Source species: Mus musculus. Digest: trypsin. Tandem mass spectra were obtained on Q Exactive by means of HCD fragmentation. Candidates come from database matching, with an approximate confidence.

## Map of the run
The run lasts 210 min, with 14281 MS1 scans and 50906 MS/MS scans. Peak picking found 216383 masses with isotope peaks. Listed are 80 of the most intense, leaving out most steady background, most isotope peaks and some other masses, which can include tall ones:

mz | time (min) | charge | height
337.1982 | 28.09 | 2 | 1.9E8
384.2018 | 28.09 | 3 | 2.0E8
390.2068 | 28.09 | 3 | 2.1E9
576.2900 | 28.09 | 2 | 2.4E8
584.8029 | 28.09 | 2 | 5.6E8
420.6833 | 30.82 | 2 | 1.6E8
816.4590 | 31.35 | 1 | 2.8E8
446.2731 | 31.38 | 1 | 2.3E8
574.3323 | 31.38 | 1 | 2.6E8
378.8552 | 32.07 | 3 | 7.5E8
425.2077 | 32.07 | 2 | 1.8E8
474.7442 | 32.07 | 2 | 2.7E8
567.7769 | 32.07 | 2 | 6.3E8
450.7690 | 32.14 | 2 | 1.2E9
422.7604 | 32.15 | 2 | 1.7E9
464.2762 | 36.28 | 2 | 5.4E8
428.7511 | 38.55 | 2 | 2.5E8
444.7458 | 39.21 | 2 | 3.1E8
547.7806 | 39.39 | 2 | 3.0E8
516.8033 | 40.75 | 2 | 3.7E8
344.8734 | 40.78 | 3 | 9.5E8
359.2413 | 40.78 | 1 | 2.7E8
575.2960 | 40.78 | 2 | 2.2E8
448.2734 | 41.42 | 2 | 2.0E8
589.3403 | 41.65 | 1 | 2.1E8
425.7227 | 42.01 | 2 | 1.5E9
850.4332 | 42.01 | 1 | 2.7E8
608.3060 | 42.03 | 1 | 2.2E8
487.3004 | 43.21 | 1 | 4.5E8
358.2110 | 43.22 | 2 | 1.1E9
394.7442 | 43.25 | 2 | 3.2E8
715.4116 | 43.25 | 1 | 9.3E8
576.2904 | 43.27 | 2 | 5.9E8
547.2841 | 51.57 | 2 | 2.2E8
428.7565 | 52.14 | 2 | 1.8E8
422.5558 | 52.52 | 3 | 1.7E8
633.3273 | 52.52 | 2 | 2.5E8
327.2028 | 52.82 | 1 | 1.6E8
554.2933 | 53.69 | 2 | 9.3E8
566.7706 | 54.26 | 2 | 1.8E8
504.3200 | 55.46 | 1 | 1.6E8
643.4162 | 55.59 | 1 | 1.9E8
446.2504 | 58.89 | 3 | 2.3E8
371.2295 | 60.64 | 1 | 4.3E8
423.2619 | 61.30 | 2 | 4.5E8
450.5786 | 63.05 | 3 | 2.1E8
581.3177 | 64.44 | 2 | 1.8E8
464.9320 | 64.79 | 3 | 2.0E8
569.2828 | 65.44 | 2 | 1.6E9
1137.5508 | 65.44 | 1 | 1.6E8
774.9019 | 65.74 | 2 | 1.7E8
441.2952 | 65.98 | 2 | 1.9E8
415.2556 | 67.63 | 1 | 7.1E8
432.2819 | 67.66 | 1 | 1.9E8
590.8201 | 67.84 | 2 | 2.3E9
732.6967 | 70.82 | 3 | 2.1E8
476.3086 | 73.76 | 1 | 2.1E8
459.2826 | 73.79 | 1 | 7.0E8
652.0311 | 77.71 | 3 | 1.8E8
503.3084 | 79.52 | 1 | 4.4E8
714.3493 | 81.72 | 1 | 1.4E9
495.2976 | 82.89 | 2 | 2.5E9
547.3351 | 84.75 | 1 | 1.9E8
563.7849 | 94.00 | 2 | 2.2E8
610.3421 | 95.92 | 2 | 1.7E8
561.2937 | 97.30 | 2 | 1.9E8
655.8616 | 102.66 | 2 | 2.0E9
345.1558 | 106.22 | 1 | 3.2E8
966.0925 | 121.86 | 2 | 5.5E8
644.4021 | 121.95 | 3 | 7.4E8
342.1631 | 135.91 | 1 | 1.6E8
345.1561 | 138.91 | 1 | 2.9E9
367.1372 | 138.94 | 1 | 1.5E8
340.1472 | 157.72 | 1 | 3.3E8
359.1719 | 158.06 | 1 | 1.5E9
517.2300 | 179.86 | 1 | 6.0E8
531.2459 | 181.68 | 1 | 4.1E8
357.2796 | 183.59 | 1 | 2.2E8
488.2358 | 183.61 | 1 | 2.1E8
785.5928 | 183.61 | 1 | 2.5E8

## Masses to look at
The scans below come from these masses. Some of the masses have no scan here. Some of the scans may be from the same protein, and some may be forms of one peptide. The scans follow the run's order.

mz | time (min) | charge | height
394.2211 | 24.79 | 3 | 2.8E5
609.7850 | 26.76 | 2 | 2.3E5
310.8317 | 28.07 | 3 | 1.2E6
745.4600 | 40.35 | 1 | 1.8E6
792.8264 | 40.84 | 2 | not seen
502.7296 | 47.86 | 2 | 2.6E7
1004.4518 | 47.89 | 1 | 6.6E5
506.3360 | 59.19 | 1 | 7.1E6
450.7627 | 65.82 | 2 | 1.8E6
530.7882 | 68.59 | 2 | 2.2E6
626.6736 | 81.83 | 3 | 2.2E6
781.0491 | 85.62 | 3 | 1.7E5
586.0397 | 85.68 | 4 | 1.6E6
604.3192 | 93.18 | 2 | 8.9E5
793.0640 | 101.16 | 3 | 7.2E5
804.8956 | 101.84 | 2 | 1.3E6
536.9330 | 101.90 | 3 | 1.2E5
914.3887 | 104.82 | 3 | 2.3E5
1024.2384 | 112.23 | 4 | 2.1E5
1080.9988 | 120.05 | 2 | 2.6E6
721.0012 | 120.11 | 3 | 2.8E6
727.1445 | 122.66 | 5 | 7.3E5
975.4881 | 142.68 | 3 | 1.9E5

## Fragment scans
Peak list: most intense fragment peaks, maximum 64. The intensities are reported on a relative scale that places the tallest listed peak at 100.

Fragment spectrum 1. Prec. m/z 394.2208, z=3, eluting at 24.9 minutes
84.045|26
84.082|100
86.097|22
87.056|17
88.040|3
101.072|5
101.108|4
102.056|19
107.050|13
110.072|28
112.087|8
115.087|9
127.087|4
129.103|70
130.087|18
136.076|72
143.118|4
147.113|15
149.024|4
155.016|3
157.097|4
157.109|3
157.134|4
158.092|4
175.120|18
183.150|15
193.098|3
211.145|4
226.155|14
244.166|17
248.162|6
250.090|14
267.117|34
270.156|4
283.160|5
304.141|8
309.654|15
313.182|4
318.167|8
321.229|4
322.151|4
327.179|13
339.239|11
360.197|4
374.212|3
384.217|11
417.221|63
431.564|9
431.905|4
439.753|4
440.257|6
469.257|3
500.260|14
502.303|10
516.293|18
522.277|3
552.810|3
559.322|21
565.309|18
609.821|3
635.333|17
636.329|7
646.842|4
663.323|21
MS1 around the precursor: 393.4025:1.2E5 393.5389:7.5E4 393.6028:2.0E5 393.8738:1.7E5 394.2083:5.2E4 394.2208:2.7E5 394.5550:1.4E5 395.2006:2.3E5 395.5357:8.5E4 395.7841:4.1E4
What each peak is:
147.113  y1
244.166  y2
565.309  y5
283.160  y5^2+
226.155  b2
339.239  b3
502.303  b4
129.103  y1-H2O
130.087  y1-NH3
321.229  b3-H2O
101.108  a1
304.141  int. PSH-H2O
322.151  int. PSH
84.082  Imm-K-NH3
86.097  Imm-L/I
87.056  Imm-N
110.072  Imm-H
136.076  Imm-Y
Peptide matches:
1) KPIYNPSHPK [99%]

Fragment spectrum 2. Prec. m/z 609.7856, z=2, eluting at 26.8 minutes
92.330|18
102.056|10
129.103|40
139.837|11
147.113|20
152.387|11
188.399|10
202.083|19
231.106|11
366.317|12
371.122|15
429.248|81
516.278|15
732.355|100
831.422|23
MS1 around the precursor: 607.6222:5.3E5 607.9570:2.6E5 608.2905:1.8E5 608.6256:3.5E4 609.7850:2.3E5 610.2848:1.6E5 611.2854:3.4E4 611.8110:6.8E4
What each peak is:
147.113  y1
429.248  y5
516.278  y6
732.355  y8
831.422  y9
202.083  b2
129.103  y1-H2O
371.122  b4-NH3
231.106  a3
102.056  Imm-E
Peptide matches:
1) SNGEVSESPGAGK [99%]

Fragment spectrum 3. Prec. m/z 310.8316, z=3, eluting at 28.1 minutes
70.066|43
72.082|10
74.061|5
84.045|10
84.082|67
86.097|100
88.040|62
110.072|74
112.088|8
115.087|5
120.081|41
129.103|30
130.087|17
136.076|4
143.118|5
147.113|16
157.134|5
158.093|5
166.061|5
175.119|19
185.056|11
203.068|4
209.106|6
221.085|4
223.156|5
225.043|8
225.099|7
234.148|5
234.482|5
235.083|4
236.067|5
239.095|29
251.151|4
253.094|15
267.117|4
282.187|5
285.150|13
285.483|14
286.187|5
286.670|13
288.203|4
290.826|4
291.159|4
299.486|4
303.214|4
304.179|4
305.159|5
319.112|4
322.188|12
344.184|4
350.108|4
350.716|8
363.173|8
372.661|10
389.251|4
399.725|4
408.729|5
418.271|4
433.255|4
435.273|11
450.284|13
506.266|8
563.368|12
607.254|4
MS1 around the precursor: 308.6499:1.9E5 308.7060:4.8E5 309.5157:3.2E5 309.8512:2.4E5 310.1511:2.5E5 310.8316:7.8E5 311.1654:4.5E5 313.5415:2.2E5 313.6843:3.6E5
What each peak is:
147.113  y1
74.061  y1^2+
303.214  y2
450.284  y3
563.368  y4
282.187  y4^2+
350.716  y5^2+
234.148  y5^3+
129.103  y1-H2O
130.087  y1-NH3
286.187  y2-NH3
433.255  y3-NH3
350.108  b3-H2O
88.040  a1
203.068  a2
305.159  precursor-NH3^3+
223.156  int. HL-CO
225.099  int. DH-CO
251.151  int. HL
253.094  int. DH
304.179  int. FR
84.082  Imm-K-NH3
86.097  Imm-L/I
110.072  Imm-H
112.088  Imm-R-NH3
120.081  Imm-F
Peptide matches:
1) DDHLFRK [99%]

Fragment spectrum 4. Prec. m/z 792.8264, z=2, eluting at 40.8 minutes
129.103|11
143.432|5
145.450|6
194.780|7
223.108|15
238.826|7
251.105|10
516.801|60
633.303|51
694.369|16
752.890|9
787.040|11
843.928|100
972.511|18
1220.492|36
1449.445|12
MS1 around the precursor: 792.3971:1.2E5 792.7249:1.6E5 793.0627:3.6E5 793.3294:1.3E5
What each peak is:
633.303  y6
1220.492  y11
251.105  b2
129.103  y1-H2O
223.108  a2
Peptide matches:
1) SYNPNDTC[Carbamidomethyl]PASC[Carbamidomethyl]AK [60%]

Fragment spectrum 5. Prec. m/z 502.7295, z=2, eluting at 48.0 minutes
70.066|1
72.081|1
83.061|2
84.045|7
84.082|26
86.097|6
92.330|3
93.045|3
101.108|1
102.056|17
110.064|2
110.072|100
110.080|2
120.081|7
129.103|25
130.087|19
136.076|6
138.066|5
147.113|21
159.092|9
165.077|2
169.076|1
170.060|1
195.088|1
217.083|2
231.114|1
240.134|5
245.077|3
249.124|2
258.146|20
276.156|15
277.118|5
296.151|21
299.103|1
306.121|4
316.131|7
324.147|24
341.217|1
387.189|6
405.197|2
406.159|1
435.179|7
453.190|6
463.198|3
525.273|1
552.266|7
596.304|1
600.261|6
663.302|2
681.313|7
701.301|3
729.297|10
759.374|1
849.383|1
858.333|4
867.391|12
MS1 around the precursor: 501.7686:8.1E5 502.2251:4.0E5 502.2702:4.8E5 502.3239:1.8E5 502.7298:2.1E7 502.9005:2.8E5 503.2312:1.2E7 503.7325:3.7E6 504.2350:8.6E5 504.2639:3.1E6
What each peak is:
147.113  y1
276.156  y2
405.197  y3
552.266  y4
681.313  y5
867.391  y6
324.147  b2
453.190  b3
600.261  b4
729.297  b5
858.333  b6
129.103  y1-H2O
130.087  y1-NH3
258.146  y2-H2O
387.189  y3-H2O
663.302  y5-H2O
849.383  y6-H2O
435.179  b3-H2O
296.151  a2
249.124  int. EF-CO
277.118  int. EF
316.131  int. WE
406.159  int. EFE
463.198  int. WEF
84.045  Imm-E-H2O
84.082  Imm-K-NH3
101.108  Imm-K
102.056  Imm-E
110.072  Imm-H
120.081  Imm-F
159.092  Imm-W
Peptide matches:
1) HWEFEEK [99%]

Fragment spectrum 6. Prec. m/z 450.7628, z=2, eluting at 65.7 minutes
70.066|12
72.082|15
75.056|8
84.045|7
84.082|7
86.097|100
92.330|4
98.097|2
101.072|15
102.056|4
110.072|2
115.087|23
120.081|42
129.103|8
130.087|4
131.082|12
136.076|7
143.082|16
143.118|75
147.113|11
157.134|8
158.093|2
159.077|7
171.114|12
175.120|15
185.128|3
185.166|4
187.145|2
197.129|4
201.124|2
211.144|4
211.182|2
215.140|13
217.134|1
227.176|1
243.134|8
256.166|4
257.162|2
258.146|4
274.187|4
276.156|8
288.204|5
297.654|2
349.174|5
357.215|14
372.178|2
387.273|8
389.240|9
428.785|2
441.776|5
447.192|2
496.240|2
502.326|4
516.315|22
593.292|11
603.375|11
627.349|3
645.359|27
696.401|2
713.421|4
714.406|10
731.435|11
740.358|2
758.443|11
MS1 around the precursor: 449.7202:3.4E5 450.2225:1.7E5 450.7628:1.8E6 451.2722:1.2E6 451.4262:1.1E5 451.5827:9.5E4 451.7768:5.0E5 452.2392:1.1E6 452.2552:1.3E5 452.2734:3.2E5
What each peak is:
175.120  y1
274.187  y2
387.273  y3
516.315  y4
645.359  y5
758.443  y6
143.082  b2
256.166  b3
158.093  y1-NH3
257.162  y2-NH3
627.349  y5-H2O
496.240  b5-H2O
115.087  a2
372.178  int. LEE
72.082  Imm-V
84.045  Imm-E-H2O
86.097  Imm-L/I
102.056  Imm-E
Peptide matches:
1) AALEELVR [99%]

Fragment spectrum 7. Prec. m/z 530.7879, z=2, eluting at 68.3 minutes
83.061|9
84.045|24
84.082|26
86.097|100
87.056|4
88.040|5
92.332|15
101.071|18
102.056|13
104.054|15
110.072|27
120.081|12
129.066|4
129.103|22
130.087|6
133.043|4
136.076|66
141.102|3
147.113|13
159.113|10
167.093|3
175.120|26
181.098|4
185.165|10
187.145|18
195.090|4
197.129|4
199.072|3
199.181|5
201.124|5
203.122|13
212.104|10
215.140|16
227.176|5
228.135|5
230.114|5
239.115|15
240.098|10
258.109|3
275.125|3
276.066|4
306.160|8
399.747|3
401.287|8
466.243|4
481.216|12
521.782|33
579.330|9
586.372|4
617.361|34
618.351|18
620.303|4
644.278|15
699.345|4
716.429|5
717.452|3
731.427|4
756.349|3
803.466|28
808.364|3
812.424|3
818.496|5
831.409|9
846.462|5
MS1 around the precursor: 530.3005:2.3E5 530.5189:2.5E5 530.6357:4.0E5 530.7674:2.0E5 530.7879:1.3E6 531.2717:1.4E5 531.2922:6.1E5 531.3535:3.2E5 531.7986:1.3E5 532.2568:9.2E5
What each peak is:
175.120  y1
401.287  y3
617.361  y5
716.429  y6
803.466  y7
258.109  b2
240.098  b2-H2O
756.349  b7-NH3
101.071  a1
230.114  a2
521.782  precursor-H2O^2+
84.045  Imm-E-H2O
86.097  Imm-L/I
102.056  Imm-E
Peptide matches:
1) QESVSELLR [99%]

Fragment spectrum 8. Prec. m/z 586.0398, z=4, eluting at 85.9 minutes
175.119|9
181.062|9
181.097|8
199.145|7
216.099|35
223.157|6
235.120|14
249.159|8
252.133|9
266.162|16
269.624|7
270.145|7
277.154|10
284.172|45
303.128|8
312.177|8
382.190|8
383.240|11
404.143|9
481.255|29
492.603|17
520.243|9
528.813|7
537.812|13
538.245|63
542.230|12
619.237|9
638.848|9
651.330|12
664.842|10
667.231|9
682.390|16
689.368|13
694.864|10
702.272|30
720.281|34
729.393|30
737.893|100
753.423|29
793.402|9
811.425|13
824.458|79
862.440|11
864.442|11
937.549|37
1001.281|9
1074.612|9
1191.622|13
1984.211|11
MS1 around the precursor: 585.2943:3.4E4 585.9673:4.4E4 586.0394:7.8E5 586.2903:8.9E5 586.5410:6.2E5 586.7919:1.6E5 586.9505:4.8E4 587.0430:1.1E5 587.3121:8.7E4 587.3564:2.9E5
What each peak is:
284.172  y2
383.240  y3
682.390  y6
753.423  y7
824.458  y8
937.549  y9
1074.612  y10
537.812  y10^2+
638.848  y12^2+
689.368  y13^2+
737.893  y14^2+
811.425  y15^2+
651.330  y18^3+
216.099  b2
303.128  b3
619.237  b6
720.281  b7
266.162  y2-H2O
729.393  y14-NH3^2+
702.272  b7-H2O
252.133  int. PTA-H2O
270.145  int. PTA
382.190  int. MHI
404.143  int. SSND
538.245  int. PTAMH
Peptide matches:
1) SQSSNDTFPTAMHIAAAVEVHK [99%]

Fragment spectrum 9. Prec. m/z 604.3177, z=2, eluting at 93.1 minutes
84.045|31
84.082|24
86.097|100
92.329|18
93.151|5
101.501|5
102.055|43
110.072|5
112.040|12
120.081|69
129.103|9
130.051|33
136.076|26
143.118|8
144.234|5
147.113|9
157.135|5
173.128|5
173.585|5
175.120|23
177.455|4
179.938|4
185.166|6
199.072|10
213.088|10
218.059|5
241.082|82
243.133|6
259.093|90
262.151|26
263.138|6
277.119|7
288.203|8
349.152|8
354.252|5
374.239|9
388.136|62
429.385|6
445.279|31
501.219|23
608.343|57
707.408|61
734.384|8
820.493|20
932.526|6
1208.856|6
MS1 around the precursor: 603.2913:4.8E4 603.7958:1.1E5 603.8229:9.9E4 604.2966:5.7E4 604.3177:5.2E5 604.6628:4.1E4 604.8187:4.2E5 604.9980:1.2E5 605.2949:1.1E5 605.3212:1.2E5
What each peak is:
147.113  y1
374.239  y3
445.279  y4
608.343  y5
707.408  y6
820.493  y7
130.051  b1
259.093  b2
388.136  b3
501.219  b4
129.103  y1-H2O
241.082  b2-H2O
102.055  a1
243.133  int. EI
263.138  int. VY
349.152  int. YAN
84.045  Imm-E-H2O
84.082  Imm-K-NH3
86.097  Imm-L/I
136.076  Imm-Y
Peptide matches:
1) [Acetyl]-SEEIVYANLK [99%]

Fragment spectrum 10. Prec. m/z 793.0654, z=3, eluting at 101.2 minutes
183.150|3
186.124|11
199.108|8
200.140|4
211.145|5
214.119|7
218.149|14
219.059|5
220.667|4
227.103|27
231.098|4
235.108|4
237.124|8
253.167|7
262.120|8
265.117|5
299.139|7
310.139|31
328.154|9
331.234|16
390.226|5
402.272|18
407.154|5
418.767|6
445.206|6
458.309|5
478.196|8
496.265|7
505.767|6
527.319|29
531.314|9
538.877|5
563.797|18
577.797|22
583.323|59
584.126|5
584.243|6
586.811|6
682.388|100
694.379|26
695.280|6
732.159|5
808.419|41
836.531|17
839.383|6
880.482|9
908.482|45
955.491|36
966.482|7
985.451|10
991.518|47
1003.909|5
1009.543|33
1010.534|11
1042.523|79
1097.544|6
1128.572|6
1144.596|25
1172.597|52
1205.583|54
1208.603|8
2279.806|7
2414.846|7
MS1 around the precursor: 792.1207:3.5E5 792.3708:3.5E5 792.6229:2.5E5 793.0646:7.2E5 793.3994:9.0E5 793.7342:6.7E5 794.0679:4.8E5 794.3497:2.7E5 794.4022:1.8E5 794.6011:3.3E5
What each peak is:
218.149  y2
331.234  y3
402.272  y4
531.314  y5
694.379  y6
808.419  y7
955.491  y8
1042.523  y9
1205.583  y10
583.323  b5
682.388  b6
390.226  b7^2+
908.482  b8
1009.543  b9
1172.597  b10
200.140  y2-H2O
253.167  b2-NH3
991.518  b9-H2O
496.265  b9-H2O^2+
577.797  b10-H2O^2+
1144.596  a10
199.108  int. PT
227.103  int. PE
231.098  int. ET
235.108  int. SF
237.124  int. TY-CO
262.120  int. FN
265.117  int. TY
310.139  int. PET-H2O
328.154  int. PET
407.154  int. NYE
478.196  int. NYEA
Peptide matches:
1) LRPTDVPETYYSFNYEALAK [99%]

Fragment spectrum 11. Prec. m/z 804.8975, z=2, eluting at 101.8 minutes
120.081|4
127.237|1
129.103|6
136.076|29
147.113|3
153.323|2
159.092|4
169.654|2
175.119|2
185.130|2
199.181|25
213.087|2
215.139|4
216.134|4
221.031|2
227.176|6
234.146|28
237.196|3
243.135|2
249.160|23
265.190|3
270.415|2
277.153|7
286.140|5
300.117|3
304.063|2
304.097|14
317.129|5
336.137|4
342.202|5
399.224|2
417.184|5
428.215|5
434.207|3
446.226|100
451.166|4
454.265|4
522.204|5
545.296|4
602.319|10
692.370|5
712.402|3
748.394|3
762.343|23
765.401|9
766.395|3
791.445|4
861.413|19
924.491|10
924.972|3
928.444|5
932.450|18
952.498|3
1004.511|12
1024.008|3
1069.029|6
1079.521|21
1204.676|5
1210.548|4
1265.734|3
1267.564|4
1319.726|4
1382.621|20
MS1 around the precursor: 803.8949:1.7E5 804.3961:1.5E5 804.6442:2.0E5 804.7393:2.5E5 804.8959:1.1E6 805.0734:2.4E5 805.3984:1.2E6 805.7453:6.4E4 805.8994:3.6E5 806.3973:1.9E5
What each peak is:
147.113  y1
234.146  y2
446.226  y4
545.296  y5
602.319  y6
762.343  y7
861.413  y8
932.450  y9
1079.521  y10
1210.548  y11
1267.564  y12
1382.621  y13
227.176  b2
342.202  b3
399.224  b4
129.103  y1-H2O
216.134  y2-H2O
428.215  y4-H2O
199.181  a2
213.087  int. PD
286.140  int. LDG
300.117  int. PDS
304.097  int. DGM
317.129  int. VC[Carbamidomethyl]G
336.137  int. GMF
417.184  int. LDGM
451.166  int. DGMF
120.081  Imm-F
Peptide matches:
1) ILDGMFAVC[Carbamidomethyl]GVPDSK [99%]

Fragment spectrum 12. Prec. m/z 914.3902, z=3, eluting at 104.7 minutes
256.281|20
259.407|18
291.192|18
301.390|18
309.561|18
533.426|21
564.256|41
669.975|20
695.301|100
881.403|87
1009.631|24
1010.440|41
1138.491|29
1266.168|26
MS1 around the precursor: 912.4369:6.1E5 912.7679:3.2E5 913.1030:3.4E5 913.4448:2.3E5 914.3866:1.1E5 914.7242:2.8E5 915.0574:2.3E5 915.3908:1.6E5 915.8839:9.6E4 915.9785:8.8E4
What each peak is:
564.256  y5
695.301  y6
881.403  y8
1010.440  y9
1138.491  y10
Peptide matches:
1) DSC[Carbamidomethyl]YSQLNQYGTWQESVMAC[Carbamidomethyl]SAR [60%]

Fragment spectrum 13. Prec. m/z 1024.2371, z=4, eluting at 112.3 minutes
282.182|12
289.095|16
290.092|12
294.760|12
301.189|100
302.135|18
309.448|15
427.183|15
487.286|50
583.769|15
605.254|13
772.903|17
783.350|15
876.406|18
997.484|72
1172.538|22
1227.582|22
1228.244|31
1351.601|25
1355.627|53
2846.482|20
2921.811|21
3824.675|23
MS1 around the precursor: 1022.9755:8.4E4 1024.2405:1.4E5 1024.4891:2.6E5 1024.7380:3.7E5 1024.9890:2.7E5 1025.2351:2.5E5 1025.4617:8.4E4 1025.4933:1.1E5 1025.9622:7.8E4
What each peak is:
487.286  y5
1355.627  y12
997.484  y18^2+
1351.601  y24^2+
583.769  b11^2+
876.406  b16^2+
282.182  b3-H2O
302.135  int. SVD
427.183  int. PEAE
Peptide matches:
1) ISVDPATSEHELIC[Carbamidomethyl]QAEGYPEAEVIWTNSDHQPVSGK [60%]

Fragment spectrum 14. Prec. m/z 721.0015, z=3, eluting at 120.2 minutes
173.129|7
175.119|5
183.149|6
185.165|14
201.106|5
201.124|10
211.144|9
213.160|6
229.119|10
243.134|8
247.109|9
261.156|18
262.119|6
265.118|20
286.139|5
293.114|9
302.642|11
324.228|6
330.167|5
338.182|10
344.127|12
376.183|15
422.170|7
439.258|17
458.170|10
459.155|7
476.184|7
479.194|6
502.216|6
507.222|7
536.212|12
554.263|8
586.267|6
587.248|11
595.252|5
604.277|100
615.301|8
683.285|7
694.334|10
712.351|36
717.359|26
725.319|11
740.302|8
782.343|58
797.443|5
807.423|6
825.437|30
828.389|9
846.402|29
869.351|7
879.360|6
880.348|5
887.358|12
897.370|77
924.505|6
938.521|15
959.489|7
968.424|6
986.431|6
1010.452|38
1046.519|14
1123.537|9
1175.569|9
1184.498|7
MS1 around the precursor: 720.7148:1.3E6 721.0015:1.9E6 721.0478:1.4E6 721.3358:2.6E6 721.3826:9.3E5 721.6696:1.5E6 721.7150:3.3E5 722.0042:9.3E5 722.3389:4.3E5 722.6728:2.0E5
What each peak is:
261.156  y2
376.183  y3
507.222  y4
604.277  y5
302.642  y5^2+
717.359  y6
846.402  y7
959.489  y8
1046.519  y9
1175.569  y10
293.114  b2
887.358  b8
986.431  b9
586.267  y5-H2O
587.248  y5-NH3
828.389  y7-H2O
422.170  b3-H2O
479.194  b4-H2O
536.212  b5-H2O
683.285  b6-H2O
740.302  b7-H2O
869.351  b8-H2O
968.424  b9-H2O
1184.498  b11-H2O
265.118  a2
173.129  int. SI-CO
183.149  int. LP-CO
201.124  int. SI
211.144  int. LP
229.119  int. EV
243.134  int. IE
262.119  int. FGG
286.139  int. GEV
330.167  int. ESI
344.127  int. PMD
458.170  int. PMDN
Peptide matches:
1) EYFGGFGEVESIELPMDNK [99%]
Probable second peptide in the scan: LVPLLDTGDIIIDGGNSEYR/3 at m/z 720.71, with y1 175.119, b2 213.160, y2 338.182, y6 725.319, y7 782.343, y8 897.370, b9 924.505, y9 1010.452, y10 1123.537

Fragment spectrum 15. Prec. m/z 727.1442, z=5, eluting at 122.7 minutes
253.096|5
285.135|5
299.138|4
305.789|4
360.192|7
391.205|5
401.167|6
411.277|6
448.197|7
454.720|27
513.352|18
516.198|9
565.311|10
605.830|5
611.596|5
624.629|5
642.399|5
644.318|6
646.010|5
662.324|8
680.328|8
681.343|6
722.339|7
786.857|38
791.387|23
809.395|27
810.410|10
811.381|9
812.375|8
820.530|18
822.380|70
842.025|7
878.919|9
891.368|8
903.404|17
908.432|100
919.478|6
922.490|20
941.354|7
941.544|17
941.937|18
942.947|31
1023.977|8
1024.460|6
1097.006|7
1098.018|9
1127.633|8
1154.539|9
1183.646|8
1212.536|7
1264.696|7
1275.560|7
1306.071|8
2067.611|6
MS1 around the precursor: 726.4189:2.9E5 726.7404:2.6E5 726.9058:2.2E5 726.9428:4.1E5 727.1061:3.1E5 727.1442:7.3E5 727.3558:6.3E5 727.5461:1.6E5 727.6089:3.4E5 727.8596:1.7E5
What each peak is:
513.352  y4
642.399  y5
941.544  y8
1127.633  y9
1264.696  y10
941.937  y15^2+
1097.006  y17^2+
1154.539  y18^2+
842.025  y20^3+
1306.071  y21^2+
903.404  y22^3+
285.135  b2
448.197  b3
662.324  b5
809.395  b6
922.490  b7
681.343  y11-H2O^2+
644.318  b5-H2O
791.387  b6-H2O
401.167  int. PSTD
516.198  int. PSTDD
Peptide matches:
1) FHYLTFLPSTDDFYDC[Carbamidomethyl]EVDHWGLEEPLRK picked at isotope +2 [99%]

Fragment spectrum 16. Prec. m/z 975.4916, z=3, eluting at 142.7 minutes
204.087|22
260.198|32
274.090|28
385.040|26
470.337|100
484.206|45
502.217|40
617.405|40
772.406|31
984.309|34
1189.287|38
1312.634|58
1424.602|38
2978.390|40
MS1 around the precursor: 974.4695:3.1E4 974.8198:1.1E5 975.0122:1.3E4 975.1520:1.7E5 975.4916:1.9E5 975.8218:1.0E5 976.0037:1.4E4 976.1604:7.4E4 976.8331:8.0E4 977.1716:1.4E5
What each peak is:
260.198  y2
470.337  y4
617.405  y5
1312.634  y10
502.217  b5
484.206  b5-H2O
Peptide matches:
1) DGDTLIVVNNPDLLMYC[Carbamidomethyl]DQEFPILK picked at isotope +2 [55%]

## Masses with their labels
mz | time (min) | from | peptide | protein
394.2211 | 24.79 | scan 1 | KPIYNPSHPK | Enpp1
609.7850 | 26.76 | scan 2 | SNGEVSESPGAGK | Bptf
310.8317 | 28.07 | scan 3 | DDHLFRK | H-2 class II histocompatibility antigen, E-K alpha chain (P04224) (or a close relative)
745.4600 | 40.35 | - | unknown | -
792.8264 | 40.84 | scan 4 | SYNPNDTC[Carbamidomethyl]PASC[Carbamidomethyl]AK (uncertain) | Tspan13, if the peptide is right
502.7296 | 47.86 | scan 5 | HWEFEEK | H-2 class II histocompatibility antigen, E-K alpha chain (P04224) (or a close relative)
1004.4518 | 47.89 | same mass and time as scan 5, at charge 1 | HWEFEEK | H-2 class II histocompatibility antigen, E-K alpha chain (P04224) (or a close relative)
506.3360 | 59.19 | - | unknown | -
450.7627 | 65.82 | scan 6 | AALEELVR | Hars1
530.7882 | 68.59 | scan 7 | QESVSELLR | Enpp1
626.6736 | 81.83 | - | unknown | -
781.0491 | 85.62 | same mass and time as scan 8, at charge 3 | SQSSNDTFPTAMHIAAAVEVHK | Fh
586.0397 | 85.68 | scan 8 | SQSSNDTFPTAMHIAAAVEVHK | Fh
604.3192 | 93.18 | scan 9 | [Acetyl]-SEEIVYANLK | Clec12a
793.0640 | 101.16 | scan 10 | LRPTDVPETYYSFNYEALAK | Enpp1
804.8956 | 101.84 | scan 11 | ILDGMFAVC[Carbamidomethyl]GVPDSK | Hars1
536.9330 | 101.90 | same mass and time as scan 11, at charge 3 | ILDGMFAVC[Carbamidomethyl]GVPDSK | Hars1
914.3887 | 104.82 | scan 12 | DSC[Carbamidomethyl]YSQLNQYGTWQESVMAC[Carbamidomethyl]SAR (uncertain) | Clec12a, if the peptide is right
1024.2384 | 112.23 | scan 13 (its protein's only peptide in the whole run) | ISVDPATSEHELIC[Carbamidomethyl]QAEGYPEAEVIWTNSDHQPVSGK (uncertain) | Cd274, if the peptide is right (rests on one peptide)
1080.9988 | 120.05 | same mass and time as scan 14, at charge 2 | EYFGGFGEVESIELPMDNK | Hnrnpd
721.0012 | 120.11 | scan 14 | EYFGGFGEVESIELPMDNK | Hnrnpd
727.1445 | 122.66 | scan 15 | FHYLTFLPSTDDFYDC[Carbamidomethyl]EVDHWGLEEPLRK picked at isotope +2 | H-2 class II histocompatibility antigen, E-K alpha chain (P04224) (or a close relative)
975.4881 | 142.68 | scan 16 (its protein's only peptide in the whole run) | DGDTLIVVNNPDLLMYC[Carbamidomethyl]DQEFPILK picked at isotope +2 (uncertain) | Pigx, if the peptide is right (rests on one peptide)

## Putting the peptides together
- Scans 1, 7 and 10: 3 peptides of Ectonucleotide pyrophosphatase/phosphodiesterase family member 1 (Enpp1, P06802). These scans cover residues 439-458, 579-588 and 886-894 of its 906 residues.
- Scans 3, 5 and 15: 3 peptides of H-2 class II histocompatibility antigen, E-K alpha chain (P04224). These scans cover residues 166-208 of its 255 residues. Each could also come from a close relative.
- Scans 6 and 11: 2 peptides of Histidine--tRNA ligase, cytoplasmic (Hars1, Q61035). These scans cover residues 5-12 and 216-230 of its 509 residues.